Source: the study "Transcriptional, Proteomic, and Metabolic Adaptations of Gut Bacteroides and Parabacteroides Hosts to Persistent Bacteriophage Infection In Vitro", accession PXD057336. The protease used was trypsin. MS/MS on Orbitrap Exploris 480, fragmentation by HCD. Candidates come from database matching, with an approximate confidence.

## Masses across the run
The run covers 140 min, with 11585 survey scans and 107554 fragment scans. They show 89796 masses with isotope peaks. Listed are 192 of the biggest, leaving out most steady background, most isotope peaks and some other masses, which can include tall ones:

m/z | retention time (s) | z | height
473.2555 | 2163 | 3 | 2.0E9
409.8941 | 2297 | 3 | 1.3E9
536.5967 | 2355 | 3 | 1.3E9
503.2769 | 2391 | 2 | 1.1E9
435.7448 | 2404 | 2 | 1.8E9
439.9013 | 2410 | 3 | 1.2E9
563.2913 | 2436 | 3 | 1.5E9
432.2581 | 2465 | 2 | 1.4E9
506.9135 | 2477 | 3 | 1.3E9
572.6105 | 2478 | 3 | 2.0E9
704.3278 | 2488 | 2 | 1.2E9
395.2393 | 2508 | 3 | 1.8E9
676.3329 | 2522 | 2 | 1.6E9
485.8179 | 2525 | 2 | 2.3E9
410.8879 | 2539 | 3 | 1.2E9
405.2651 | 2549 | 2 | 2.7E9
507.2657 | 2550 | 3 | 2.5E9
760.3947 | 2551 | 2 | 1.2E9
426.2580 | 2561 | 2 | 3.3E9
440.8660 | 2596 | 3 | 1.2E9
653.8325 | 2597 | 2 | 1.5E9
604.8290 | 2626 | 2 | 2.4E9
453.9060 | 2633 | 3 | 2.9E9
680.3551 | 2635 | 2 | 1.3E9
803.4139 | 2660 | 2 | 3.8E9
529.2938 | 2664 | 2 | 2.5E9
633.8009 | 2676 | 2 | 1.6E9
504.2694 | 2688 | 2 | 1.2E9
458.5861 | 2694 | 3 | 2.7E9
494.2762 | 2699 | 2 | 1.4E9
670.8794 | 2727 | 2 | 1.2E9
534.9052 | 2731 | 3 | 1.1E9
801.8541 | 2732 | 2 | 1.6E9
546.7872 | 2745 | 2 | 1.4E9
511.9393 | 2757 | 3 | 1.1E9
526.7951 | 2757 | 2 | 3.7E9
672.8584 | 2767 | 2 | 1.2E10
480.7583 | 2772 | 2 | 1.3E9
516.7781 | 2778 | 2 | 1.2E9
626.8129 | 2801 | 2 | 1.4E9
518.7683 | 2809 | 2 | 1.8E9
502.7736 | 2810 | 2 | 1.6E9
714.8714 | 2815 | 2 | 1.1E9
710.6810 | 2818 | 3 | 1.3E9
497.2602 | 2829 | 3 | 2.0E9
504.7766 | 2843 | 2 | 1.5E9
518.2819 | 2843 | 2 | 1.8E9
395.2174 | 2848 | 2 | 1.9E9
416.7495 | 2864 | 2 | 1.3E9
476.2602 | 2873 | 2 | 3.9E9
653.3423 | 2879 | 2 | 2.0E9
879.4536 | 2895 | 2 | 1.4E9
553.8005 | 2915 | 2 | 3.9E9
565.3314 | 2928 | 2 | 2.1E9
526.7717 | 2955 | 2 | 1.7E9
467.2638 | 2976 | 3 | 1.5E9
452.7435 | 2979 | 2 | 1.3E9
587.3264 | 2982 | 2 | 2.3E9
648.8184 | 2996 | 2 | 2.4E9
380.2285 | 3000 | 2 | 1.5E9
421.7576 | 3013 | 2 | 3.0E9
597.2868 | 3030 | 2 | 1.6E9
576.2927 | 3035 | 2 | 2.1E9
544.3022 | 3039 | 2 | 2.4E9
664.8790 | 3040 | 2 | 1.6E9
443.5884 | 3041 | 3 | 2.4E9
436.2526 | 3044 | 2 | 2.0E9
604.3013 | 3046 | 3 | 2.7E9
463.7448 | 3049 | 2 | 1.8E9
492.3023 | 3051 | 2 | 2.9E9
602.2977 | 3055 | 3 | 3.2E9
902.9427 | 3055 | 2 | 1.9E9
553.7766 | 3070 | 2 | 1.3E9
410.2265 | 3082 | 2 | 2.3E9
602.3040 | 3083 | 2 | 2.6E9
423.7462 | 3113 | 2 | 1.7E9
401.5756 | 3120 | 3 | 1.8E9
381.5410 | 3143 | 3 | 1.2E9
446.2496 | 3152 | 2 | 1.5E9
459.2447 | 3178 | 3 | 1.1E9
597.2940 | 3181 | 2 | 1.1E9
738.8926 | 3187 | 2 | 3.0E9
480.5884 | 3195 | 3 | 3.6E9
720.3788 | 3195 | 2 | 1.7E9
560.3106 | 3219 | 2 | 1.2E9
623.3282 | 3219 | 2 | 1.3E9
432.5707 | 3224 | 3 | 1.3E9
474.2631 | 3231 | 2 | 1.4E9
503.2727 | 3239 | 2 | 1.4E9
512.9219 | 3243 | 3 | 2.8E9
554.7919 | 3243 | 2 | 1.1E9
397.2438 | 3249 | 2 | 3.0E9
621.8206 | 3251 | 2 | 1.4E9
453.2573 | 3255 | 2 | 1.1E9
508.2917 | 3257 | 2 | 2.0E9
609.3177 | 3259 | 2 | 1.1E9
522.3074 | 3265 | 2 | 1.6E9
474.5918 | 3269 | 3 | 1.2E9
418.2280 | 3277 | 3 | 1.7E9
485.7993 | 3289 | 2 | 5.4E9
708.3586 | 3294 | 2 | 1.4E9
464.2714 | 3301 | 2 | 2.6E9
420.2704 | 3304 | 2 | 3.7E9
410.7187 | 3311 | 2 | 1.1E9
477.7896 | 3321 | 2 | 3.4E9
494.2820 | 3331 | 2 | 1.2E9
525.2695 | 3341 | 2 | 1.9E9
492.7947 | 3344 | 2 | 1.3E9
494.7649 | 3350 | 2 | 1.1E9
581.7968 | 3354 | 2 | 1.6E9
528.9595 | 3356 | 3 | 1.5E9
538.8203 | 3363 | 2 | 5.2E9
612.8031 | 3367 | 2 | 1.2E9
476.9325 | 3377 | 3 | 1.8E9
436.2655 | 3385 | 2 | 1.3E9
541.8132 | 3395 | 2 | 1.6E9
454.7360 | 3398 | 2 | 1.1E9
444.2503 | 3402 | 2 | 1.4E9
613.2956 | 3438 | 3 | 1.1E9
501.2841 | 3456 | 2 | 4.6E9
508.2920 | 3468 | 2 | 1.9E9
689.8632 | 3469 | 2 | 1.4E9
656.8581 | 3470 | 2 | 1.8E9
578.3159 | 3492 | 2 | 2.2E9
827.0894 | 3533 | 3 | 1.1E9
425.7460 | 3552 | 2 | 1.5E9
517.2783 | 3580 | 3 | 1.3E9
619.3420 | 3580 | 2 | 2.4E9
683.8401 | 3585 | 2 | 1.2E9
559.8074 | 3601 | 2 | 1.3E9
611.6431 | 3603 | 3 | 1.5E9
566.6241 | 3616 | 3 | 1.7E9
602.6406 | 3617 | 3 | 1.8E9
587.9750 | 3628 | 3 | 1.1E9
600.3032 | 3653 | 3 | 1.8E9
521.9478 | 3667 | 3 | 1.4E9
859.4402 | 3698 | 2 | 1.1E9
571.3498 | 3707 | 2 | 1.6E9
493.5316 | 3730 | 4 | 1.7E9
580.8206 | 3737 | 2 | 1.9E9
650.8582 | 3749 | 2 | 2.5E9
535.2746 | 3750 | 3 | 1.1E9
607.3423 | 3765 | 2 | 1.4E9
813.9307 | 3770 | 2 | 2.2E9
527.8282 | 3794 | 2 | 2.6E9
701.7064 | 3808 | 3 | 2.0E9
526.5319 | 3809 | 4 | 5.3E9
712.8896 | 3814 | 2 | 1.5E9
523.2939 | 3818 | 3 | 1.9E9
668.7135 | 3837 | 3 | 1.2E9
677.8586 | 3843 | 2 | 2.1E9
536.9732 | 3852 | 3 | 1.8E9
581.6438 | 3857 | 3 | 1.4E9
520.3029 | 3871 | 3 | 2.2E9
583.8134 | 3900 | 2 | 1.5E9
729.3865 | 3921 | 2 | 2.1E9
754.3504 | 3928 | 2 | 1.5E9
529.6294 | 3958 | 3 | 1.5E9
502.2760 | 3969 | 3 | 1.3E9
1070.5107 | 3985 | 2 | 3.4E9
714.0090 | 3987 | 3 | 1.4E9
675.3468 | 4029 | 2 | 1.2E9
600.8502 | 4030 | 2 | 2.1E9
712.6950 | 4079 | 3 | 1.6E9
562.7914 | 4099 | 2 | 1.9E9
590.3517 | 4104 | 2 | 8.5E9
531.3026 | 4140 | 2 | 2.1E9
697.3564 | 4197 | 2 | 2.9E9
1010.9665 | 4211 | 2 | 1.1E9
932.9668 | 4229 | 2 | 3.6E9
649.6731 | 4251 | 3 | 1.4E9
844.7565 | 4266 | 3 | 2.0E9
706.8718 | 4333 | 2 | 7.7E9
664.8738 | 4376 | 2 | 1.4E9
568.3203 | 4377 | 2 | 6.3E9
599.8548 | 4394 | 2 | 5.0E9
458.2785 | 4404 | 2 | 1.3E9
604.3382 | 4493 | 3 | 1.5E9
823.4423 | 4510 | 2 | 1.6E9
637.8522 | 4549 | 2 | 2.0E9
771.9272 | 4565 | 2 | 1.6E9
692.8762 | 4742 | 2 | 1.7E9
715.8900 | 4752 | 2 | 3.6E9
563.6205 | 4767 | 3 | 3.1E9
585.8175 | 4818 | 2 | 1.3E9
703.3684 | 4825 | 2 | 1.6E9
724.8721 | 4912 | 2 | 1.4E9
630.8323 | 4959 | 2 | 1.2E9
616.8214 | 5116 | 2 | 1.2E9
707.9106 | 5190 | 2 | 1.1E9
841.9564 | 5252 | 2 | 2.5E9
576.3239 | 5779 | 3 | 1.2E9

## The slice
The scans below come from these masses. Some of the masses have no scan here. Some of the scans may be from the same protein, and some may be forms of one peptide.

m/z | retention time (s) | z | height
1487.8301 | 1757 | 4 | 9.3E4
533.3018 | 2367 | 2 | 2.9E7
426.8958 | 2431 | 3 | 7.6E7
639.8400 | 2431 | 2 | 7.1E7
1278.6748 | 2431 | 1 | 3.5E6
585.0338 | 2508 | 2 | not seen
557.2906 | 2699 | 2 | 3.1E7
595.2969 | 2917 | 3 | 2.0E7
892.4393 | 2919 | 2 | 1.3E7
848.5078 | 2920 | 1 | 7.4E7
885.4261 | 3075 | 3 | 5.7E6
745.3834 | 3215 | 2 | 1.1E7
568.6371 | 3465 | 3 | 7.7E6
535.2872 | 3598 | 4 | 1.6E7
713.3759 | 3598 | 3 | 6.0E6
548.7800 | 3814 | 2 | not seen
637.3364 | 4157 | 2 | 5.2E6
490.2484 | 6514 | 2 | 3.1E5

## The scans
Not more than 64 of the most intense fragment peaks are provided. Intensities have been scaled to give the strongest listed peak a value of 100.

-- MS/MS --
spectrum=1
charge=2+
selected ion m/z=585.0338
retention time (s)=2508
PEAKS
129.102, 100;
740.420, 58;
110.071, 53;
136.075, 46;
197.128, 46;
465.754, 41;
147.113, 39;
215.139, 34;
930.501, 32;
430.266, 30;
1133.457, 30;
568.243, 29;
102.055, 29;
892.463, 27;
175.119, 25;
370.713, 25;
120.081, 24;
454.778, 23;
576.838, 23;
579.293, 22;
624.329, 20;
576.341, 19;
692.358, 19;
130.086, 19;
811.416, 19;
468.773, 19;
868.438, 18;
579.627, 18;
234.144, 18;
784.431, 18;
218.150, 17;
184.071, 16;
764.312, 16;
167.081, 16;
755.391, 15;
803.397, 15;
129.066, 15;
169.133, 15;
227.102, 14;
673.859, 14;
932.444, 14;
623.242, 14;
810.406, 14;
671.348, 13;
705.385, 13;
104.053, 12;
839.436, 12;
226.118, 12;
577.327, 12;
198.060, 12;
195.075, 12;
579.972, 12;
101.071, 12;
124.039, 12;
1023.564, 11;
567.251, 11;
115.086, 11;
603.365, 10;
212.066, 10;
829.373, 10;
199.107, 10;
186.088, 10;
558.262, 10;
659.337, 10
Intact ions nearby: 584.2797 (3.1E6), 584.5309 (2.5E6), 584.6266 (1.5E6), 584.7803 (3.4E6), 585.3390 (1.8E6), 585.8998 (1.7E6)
Likeliest peptide: not identified

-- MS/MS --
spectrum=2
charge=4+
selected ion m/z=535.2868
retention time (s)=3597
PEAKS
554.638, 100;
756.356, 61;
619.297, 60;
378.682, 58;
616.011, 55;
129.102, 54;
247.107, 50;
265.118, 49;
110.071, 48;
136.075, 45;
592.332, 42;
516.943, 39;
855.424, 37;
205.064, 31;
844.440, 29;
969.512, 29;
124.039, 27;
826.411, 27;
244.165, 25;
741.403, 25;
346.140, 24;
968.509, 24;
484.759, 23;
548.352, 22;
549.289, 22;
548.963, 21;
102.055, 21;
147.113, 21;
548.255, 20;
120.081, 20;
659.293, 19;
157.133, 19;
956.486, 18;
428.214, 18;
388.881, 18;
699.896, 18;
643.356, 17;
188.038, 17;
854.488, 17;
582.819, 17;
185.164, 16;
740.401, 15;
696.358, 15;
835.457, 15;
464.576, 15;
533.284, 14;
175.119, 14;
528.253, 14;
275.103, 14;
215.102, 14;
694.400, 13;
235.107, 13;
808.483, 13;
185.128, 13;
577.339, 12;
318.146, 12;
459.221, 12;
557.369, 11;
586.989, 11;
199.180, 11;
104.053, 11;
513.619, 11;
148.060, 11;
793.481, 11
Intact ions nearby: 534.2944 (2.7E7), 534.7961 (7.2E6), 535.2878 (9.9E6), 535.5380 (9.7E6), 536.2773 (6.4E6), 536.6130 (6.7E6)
Likeliest peptide: EYALLNRNPVIVHANC(+57.02)VR, probability 0.99
Fragment annotation:
y1	175.119
y4	548.255
y5	619.297
y6	756.356
y6++	378.682
y7	855.424
y7++	428.214
y8	968.509
y8++	484.759
y10++	582.819
y10+++	388.881
y13+++	516.943
y14+++	554.638
y15+++	592.332
y16+++	616.011
b2-H2O	275.103
b3-H2O	346.140
b4-H2O	459.221
b8-H2O	956.486
a1	102.055
a2	265.118
int AL-CO	157.133
int AL	185.128
int YA	235.107
immonium H	110.071
immonium Y	136.075
y8 M+1	969.512
Apparently also in the isolation window: RAENGMIYDPVTIK (3+, m/z 536.28): y1 147.113, b5 528.253, y5 557.369, b6 659.293, y7 835.457

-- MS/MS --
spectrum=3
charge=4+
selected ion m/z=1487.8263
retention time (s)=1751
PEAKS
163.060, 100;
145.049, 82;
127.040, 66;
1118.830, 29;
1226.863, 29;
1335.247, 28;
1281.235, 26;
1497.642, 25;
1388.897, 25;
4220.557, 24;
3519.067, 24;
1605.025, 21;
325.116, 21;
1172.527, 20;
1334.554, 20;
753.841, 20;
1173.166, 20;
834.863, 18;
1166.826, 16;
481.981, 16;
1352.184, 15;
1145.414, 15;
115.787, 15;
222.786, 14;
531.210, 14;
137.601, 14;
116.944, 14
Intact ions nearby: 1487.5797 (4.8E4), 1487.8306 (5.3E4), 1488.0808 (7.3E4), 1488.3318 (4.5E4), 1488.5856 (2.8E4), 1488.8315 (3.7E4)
Likeliest peptide: no peptide assigned

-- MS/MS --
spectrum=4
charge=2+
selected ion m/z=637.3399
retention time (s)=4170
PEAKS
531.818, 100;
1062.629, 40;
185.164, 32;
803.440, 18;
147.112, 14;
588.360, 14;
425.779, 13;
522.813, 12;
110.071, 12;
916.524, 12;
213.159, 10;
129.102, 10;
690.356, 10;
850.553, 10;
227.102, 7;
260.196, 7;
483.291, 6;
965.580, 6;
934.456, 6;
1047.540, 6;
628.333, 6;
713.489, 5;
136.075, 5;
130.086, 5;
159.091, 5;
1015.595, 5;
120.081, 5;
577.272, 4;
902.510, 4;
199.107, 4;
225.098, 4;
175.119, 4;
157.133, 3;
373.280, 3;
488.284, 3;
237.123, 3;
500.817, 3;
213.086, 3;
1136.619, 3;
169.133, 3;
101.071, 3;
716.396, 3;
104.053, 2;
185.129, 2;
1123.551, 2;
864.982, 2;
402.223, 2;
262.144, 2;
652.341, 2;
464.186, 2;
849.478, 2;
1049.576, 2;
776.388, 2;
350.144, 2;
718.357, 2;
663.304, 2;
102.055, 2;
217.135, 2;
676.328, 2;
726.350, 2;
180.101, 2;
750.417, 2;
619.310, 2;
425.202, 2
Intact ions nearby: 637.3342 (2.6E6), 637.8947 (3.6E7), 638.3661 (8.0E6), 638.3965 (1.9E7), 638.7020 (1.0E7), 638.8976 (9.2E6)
Likeliest peptide: HSILEGLVYDK, probability 0.90
Fragment annotation:
y1	147.112
y2	262.144
y3	425.202
y9	1049.576
y10	1136.619
b2	225.098
b7	750.417
b8	849.478
y1-H2O	129.102
y1-NH3	130.086
b6-H2O	619.310
p-H2O++	628.333
immonium E	102.055
immonium H	110.071
immonium Y	136.075
Apparently also in the isolation window: VLPDHNLLLIK (2+, m/z 637.89): b2 213.159, y2 260.196, y3 373.280, y6 713.489, y7 850.553, b8 902.510, y8 965.580, b9 1015.595, y9 1062.629

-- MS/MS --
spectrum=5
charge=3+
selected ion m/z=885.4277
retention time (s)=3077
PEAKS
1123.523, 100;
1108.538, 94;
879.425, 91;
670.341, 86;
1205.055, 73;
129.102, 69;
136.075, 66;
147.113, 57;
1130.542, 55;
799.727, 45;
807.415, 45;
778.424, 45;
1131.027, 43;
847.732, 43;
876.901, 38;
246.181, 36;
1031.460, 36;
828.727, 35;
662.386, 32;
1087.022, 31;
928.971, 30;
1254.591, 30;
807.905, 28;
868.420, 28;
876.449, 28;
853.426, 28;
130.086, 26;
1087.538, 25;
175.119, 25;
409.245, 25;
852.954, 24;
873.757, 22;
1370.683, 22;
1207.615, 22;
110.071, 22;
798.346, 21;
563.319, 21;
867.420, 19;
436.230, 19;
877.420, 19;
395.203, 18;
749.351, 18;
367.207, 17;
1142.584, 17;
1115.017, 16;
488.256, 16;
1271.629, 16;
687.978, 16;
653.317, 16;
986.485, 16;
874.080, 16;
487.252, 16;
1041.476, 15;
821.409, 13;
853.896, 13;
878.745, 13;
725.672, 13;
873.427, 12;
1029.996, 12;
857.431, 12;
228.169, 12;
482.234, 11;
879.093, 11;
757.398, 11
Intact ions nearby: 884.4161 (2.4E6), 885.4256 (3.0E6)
Likeliest peptide: IGSHSNSDKDTLYRDENELAYVK, probability 0.90
Fragment annotation:
y1	147.113
y2	246.181
y3	409.245
y13++	807.415
y15++	928.971
y16++	986.485
y17++	1029.996
y18++	1087.022
y19++	1130.542
y21+++	828.727
y22+++	847.732
b4	395.203
b5	482.234
b8	798.346
b10	1041.476
b18++	1031.460
b20++	1123.523
b21++	1205.055
b22++	1254.591
y1-H2O	129.102
y1-NH3	130.086
y2-H2O	228.169
b20-NH3++	1115.017
a4	367.207
p-H2O+++	879.425
immonium H	110.071
immonium Y	136.075

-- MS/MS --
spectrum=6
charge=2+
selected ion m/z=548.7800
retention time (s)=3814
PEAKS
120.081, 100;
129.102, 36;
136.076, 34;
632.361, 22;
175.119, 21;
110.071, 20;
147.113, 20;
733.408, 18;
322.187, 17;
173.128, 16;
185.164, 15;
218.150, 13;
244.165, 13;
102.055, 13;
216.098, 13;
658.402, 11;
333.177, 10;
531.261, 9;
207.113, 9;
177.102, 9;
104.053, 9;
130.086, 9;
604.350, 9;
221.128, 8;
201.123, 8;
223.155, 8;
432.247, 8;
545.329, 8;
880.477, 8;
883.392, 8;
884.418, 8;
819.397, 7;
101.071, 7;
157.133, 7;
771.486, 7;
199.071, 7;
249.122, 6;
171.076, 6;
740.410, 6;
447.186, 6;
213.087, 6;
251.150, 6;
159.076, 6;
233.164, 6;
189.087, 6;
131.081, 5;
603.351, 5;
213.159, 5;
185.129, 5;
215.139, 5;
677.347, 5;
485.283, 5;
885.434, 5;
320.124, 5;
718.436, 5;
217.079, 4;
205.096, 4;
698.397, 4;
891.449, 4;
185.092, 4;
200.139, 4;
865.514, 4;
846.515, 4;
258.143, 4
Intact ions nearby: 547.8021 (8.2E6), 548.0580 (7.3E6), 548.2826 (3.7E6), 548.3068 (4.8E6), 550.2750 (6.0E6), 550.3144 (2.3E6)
Likeliest peptide: ESFTSLVDAK, probability 0.99
Fragment annotation:
y1	147.113
y2	218.150
y3	333.177
y4	432.247
y5	545.329
y6	632.361
y7	733.408
y8	880.477
b2	217.079
y1-H2O	129.102
y1-NH3	130.086
y2-H2O	200.139
y2-NH3	201.123
b2-H2O	199.071
b4-H2O	447.186
a1	102.055
a2	189.087
immonium F	120.081

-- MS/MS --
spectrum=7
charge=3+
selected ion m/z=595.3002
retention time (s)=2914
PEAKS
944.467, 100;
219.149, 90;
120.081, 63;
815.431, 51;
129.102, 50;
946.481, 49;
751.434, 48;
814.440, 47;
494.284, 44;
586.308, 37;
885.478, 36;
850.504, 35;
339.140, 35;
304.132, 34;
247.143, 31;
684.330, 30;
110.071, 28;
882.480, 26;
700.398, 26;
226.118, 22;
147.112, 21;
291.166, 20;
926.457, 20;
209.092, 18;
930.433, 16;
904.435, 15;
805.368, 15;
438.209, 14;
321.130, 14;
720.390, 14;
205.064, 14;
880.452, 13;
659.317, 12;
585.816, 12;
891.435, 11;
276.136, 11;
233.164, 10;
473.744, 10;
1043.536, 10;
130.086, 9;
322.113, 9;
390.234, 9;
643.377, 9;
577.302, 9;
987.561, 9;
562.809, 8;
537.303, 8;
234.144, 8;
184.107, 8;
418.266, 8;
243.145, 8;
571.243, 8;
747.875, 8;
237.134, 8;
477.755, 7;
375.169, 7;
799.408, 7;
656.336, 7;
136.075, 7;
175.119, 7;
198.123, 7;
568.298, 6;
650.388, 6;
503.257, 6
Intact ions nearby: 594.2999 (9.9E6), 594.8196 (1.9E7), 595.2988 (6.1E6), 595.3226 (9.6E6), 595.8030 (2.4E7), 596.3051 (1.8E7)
Likeliest peptide: RPDDSLPVVTNEQGEK, probability 0.90
Fragment annotation:
y1	147.112
y7	805.368
y8	904.435
b5	571.243
b6	684.330
b8	880.452
y1-H2O	129.102
y1-NH3	130.086
b2-NH3	237.134
a6	656.336
Apparently also in the isolation window: SNHVTLFVGSK (2+, m/z 594.82): y2 234.144, y3 291.166, b3 339.140, y4 390.234, b4 438.209, y5 537.303, y6 650.388, y7 751.434, b7 799.408, y8 850.504, y9 987.561

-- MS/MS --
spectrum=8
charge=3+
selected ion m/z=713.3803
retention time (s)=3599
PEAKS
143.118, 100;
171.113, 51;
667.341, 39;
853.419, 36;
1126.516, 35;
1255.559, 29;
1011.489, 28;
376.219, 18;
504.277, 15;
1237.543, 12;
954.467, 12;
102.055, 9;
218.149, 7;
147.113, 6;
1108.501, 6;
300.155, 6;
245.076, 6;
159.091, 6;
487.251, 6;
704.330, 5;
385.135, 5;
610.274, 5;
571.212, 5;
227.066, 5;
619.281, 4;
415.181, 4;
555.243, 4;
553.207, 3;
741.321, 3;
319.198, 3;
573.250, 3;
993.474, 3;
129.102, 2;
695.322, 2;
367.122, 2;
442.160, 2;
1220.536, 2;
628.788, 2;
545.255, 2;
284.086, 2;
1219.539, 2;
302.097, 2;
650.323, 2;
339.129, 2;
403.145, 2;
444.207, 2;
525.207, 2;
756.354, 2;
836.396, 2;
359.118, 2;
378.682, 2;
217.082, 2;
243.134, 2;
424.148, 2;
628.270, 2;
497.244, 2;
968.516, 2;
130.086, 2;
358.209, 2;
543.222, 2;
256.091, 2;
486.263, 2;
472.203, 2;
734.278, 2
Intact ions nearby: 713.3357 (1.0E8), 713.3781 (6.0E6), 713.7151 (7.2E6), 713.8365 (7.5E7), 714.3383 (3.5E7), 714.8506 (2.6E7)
The same neutral mass as scan 2, in a different charge state and at about the same time. Recurring here: scan 2's y6, y6++ and y8.
Likeliest peptide: EYALLNRNPVIVHANC(+57.02)VR, probability 0.60
Fragment annotation:
y6	756.354
y6++	378.682
y8	968.516
a1	102.055
Apparently also in the isolation window: GIEDGTWYQGTAK (2+, m/z 713.33): y1 147.113, b2 171.113, y2 218.149, b3 300.155, y3 319.198, y4 376.219, b4 415.181, b5 472.203, y5 504.277, b6 573.250, y6 667.341, y7 853.419, y8 954.467, y9 1011.489, y10 1126.516, y11 1255.559

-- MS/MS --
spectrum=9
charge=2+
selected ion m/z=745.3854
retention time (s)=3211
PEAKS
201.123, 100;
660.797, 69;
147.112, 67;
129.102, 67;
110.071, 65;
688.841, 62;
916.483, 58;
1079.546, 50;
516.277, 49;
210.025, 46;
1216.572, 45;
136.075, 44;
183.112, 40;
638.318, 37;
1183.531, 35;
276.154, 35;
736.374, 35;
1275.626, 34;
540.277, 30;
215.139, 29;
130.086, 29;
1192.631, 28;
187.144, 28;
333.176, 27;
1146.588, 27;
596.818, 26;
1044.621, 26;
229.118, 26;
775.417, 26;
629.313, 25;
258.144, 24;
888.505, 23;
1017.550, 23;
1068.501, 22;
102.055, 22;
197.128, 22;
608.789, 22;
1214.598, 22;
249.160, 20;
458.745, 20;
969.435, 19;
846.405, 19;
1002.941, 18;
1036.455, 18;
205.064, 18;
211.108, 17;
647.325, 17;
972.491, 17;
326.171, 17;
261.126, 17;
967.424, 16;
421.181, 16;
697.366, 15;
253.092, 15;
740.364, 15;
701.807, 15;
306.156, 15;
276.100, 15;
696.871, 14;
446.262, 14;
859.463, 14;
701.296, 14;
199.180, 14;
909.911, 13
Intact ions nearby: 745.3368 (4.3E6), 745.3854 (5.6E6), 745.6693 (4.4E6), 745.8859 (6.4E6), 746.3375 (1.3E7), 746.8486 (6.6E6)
Likeliest peptide: LTEEELKEIEEK, probability 0.99
Fragment annotation:
y1	147.112
y2	276.154
y5	647.325
y6	775.417
y7	888.505
y8	1017.550
y9	1146.588
y10	1275.626
y10++	638.318
y11++	688.841
b2	215.139
b8	972.491
y1-H2O	129.102
y1-NH3	130.086
y2-H2O	258.144
y5-H2O	629.313
b2-H2O	197.128
b3-H2O	326.171
a2	187.144
p-H2O++	736.374
immonium E	102.055

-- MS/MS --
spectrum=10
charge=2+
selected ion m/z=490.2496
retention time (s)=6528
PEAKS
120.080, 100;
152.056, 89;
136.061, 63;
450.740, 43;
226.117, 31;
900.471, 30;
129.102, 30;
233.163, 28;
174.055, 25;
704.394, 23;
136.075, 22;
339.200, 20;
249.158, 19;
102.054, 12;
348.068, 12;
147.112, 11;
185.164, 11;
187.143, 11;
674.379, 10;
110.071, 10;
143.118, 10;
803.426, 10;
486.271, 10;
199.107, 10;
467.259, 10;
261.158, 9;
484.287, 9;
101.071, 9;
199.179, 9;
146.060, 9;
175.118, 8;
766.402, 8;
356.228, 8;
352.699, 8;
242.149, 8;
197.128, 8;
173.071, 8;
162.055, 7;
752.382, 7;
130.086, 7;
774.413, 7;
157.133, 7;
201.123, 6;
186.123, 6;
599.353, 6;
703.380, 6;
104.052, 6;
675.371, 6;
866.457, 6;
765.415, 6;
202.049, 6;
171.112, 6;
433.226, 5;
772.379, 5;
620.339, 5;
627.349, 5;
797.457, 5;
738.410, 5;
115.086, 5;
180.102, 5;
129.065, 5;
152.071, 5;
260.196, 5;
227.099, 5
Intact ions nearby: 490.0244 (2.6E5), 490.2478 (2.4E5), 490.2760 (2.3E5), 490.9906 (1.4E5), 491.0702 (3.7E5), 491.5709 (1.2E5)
Likeliest peptide: unidentified

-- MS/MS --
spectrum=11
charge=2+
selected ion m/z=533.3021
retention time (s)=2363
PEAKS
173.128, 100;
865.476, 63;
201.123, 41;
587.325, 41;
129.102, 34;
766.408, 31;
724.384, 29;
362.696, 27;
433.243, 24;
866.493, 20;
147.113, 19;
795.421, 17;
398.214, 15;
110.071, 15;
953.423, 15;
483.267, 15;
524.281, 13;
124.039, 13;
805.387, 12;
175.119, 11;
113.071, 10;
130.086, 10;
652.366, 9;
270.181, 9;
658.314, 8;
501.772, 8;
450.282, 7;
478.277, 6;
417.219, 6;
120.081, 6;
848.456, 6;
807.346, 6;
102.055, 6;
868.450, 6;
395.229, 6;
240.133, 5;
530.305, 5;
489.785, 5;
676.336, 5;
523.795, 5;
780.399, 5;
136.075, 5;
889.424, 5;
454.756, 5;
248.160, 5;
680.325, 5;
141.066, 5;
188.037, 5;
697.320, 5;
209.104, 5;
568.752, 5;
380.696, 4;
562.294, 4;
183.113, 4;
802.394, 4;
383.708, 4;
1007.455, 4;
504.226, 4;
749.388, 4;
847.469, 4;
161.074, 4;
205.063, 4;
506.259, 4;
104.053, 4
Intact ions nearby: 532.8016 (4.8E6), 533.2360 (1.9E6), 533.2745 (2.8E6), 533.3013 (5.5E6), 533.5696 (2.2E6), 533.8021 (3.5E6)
Likeliest peptide: SIVNKEFTK, probability 0.99
Fragment annotation:
y1	147.113
y2	248.160
y3	395.229
y5	652.366
y6	766.408
y6++	383.708
y7	865.476
y7++	433.243
y8++	489.785
b2	201.123
y1-H2O	129.102
y1-NH3	130.086
y4-H2O	506.259
y6-NH3	749.388
y7-H2O	847.469
y7-NH3	848.456
b2-H2O	183.113
a2	173.128
immonium E	102.055
immonium F	120.081

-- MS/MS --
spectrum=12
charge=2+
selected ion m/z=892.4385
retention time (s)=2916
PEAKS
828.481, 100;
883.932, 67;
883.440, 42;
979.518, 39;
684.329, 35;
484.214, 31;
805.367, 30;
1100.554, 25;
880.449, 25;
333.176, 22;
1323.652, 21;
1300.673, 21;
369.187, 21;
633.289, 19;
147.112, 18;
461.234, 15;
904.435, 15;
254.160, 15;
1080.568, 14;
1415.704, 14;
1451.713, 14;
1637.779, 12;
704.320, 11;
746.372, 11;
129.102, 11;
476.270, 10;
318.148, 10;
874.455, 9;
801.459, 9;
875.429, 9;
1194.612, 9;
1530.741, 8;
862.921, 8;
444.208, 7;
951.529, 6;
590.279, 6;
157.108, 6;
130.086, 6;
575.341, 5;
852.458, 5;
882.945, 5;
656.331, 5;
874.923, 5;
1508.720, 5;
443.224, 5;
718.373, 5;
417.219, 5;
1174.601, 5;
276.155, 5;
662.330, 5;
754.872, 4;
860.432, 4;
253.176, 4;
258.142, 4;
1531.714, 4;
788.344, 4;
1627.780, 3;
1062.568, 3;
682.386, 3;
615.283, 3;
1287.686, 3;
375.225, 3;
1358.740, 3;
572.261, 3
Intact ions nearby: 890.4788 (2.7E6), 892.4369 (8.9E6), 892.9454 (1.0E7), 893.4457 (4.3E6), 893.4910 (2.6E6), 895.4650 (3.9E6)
Same neutral mass as scan 7, in a different charge state and at about the same time. Recurring here: that scan's b6, b8, y1, y7 and y8.
Likeliest peptide: RPDDSLPVVTNEQGEK, probability 0.90
Fragment annotation:
y1	147.112
y2	276.155
y3	333.176
y4	461.234
y5	590.279
y6	704.320
y7	805.367
y8	904.435
y10	1100.554
y12	1300.673
y13	1415.704
y14	1530.741
y15	1627.780
b2	254.160
b3	369.187
b4	484.214
b6	684.329
b8	880.449
b9	979.518
b10	1080.568
b11	1194.612
b12	1323.652
b12++	662.330
b13	1451.713
b14	1508.720
b14++	754.872
b15	1637.779
y1-H2O	129.102
y1-NH3	130.086
y2-H2O	258.142
y4-H2O	443.224
y4-NH3	444.208
y5-H2O	572.261
y7-NH3	788.344
a6	656.331
a8	852.458
a9	951.529
p-H2O++	883.440
p-NH3++	883.932

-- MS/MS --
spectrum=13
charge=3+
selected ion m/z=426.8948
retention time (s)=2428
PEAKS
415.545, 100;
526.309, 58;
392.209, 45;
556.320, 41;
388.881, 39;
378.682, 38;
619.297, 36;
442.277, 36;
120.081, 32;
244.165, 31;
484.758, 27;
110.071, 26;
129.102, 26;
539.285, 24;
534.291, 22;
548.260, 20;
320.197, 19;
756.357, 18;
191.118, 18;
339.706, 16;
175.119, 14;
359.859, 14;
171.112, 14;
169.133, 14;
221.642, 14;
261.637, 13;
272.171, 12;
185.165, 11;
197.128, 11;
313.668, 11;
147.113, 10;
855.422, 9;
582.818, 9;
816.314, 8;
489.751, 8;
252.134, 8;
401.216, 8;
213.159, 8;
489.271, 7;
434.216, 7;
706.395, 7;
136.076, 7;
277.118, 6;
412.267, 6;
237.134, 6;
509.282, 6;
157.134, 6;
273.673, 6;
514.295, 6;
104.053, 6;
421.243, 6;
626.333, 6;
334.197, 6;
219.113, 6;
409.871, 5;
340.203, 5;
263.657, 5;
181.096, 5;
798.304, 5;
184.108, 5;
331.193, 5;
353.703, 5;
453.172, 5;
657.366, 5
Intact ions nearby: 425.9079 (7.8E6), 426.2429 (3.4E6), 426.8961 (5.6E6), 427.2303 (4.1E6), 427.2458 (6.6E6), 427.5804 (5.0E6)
Compared with scan 2, the neutral mass is about 859.46 Da lighter. Shared peaks include scan 2's y4, y5, y6, y6++, y7, y8++, y10++ and y10+++.
Likeliest peptide: NPVIVHANC(+57.02)VR, probability 0.99
Fragment annotation:
y1	175.119
y3	434.216
y4	548.260
y5	619.297
y6	756.357
y6++	378.682
y7	855.422
y8++	484.758
y9++	534.291
y10++	582.818
y10+++	388.881
a2	184.108
immonium H	110.071
Apparently also in the isolation window: ARALNPTNPVAR (3+, m/z 427.25): b4 412.267, y4 442.277, b5 526.309, y5 556.320, y6 657.366

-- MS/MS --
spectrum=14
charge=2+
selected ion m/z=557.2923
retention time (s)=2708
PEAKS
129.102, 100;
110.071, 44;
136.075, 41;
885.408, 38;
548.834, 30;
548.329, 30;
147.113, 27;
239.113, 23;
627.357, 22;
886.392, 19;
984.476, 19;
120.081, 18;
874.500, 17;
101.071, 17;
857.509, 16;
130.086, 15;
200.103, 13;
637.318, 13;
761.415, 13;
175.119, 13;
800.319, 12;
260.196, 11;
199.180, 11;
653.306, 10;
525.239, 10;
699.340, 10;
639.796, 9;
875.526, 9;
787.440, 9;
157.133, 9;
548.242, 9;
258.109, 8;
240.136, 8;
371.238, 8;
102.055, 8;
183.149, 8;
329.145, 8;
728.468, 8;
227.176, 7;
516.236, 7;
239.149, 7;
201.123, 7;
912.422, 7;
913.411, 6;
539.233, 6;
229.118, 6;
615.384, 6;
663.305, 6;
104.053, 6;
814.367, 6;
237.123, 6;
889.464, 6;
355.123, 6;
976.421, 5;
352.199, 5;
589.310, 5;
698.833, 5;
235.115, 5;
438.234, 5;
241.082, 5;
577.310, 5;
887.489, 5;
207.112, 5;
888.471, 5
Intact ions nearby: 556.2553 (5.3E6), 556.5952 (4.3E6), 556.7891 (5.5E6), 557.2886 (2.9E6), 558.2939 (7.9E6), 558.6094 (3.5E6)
Likeliest peptide: KVADNFSGFK via the M+1 peak, probability 0.99
Fragment annotation:
y1	147.113
y4	438.234
y6	699.340
y7	814.367
y8	885.408
y9	984.476
y1-H2O	129.102
y1-NH3	130.086
immonium F	120.081

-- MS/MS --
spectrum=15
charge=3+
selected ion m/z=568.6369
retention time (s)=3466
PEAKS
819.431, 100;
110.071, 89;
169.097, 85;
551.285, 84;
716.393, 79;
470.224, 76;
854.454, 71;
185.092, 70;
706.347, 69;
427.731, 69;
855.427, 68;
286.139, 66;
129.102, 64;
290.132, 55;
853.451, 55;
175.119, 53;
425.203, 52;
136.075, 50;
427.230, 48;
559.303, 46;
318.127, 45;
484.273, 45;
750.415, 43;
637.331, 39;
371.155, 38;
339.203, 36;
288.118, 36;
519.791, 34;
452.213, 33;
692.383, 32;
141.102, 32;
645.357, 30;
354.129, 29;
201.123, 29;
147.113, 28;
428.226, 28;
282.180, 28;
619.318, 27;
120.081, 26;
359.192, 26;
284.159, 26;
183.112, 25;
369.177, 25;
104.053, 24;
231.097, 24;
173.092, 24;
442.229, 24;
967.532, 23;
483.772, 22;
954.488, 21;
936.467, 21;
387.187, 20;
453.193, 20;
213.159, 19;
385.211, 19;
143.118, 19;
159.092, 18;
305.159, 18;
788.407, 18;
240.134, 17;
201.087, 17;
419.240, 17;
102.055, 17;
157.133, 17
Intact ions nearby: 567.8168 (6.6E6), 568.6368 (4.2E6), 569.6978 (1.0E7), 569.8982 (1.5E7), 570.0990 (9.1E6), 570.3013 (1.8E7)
Compared with scan 4, the neutral mass is about 430.22 Da heavier. Recurring here: scan 4's b7 and y1. Moved by the same mass: scan 4's y3 to 855.427 (y7 here).
Likeliest peptide: HSILEGLVYDKNTSK, probability 0.90
Fragment annotation:
y1	147.113
y7	855.427
y8	954.488
b6	637.331
b7	750.415
y1-H2O	129.102
y3-H2O++	159.092
b6-H2O	619.318
immonium E	102.055
immonium H	110.071
immonium Y	136.075

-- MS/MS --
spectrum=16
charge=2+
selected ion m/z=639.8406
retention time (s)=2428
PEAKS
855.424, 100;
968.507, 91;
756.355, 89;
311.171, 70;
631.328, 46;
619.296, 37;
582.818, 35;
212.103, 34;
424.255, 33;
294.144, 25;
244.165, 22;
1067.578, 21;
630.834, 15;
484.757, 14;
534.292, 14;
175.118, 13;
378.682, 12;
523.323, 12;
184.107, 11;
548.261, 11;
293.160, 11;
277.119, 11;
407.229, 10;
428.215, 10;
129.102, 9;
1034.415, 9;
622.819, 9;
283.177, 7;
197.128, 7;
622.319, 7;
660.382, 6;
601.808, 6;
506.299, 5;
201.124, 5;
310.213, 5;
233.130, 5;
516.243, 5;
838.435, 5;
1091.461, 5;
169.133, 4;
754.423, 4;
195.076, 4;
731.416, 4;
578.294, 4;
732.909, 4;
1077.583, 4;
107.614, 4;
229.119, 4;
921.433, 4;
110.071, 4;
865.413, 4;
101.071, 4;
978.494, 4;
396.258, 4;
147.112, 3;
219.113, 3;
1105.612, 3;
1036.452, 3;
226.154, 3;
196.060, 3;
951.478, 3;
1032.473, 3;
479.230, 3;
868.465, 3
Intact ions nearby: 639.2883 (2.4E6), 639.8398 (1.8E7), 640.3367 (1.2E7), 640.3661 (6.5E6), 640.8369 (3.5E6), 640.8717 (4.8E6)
The same neutral mass as scan 13, at another charge and at about the same time. Recurring here: scan 13's y4, y5, y6, y6++, y7, y8++, y9++ and y10++.
Likeliest peptide: NPVIVHANC(+57.02)VR, probability 0.99
Fragment annotation:
y1	175.118
y4	548.261
y5	619.296
y6	756.355
y6++	378.682
y7	855.424
y7++	428.215
y8	968.507
y8++	484.757
y9	1067.578
y9++	534.292
y10++	582.818
b2	212.103
b3	311.171
b4	424.255
b5	523.323
b6	660.382
b7	731.416
y8-NH3	951.478
b2-NH3	195.076
b3-H2O	293.160
b3-NH3	294.144
b4-NH3	407.229
b5-NH3	506.299
a2	184.107
a3	283.177
a4	396.258
p-H2O++	630.834
p-NH3++	631.328
int PV-CO	169.133
int PV	197.128
int PVI	310.213
immonium H	110.071

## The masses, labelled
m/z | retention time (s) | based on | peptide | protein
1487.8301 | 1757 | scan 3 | no label | -
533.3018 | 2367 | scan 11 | SIVNKEFTK | DUF4738 domain-containing protein (A0AAQ0LSF9)
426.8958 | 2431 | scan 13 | NPVIVHANC(+57.02)VR | bfmBAB
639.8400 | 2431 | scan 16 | NPVIVHANC(+57.02)VR | bfmBAB
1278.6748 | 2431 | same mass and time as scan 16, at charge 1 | NPVIVHANC(+57.02)VR | bfmBAB
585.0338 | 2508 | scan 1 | no label | -
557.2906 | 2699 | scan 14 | KVADNFSGFK via the M+1 peak | bfmBAB
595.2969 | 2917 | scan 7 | RPDDSLPVVTNEQGEK | DUF4738 domain-containing protein (A0AAQ0LSF9)
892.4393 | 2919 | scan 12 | RPDDSLPVVTNEQGEK | DUF4738 domain-containing protein (A0AAQ0LSF9)
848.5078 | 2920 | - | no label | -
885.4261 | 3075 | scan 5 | IGSHSNSDKDTLYRDENELAYVK | bfmBAB
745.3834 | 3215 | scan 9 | LTEEELKEIEEK | bfmBAB
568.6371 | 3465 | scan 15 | HSILEGLVYDKNTSK | DUF4738 domain-containing protein (A0AAQ0LSF9)
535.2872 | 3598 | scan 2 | EYALLNRNPVIVHANC(+57.02)VR | bfmBAB
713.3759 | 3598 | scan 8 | EYALLNRNPVIVHANC(+57.02)VR (uncertain) | bfmBAB, if the peptide is right
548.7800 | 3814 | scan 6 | ESFTSLVDAK | DUF4738 domain-containing protein (A0AAQ0LSF9)
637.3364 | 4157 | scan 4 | HSILEGLVYDK | DUF4738 domain-containing protein (A0AAQ0LSF9)
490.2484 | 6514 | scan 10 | no label | -

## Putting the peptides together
- Scans 2, 5, 9, 13, 14 and 16: 5 peptides of 3-methyl-2-oxobutanoate dehydrogenase (2-methylpropanoyl-transferring) (bfmBAB, A0A6N2QZZ4, Bacteroides intestinalis). These scans cover residues 198-207, 231-271 and 289-300 of its 678 residues. Scan 8 may belong here too.
- Scans 4, 6, 7, 11, 12 and 15: 5 peptides of DUF4738 domain-containing protein (DWX27_03025, A0AAQ0LSF9, Bacteroides intestinalis). These scans cover residues 69-84, 100-118 and 122-136 of its 182 residues.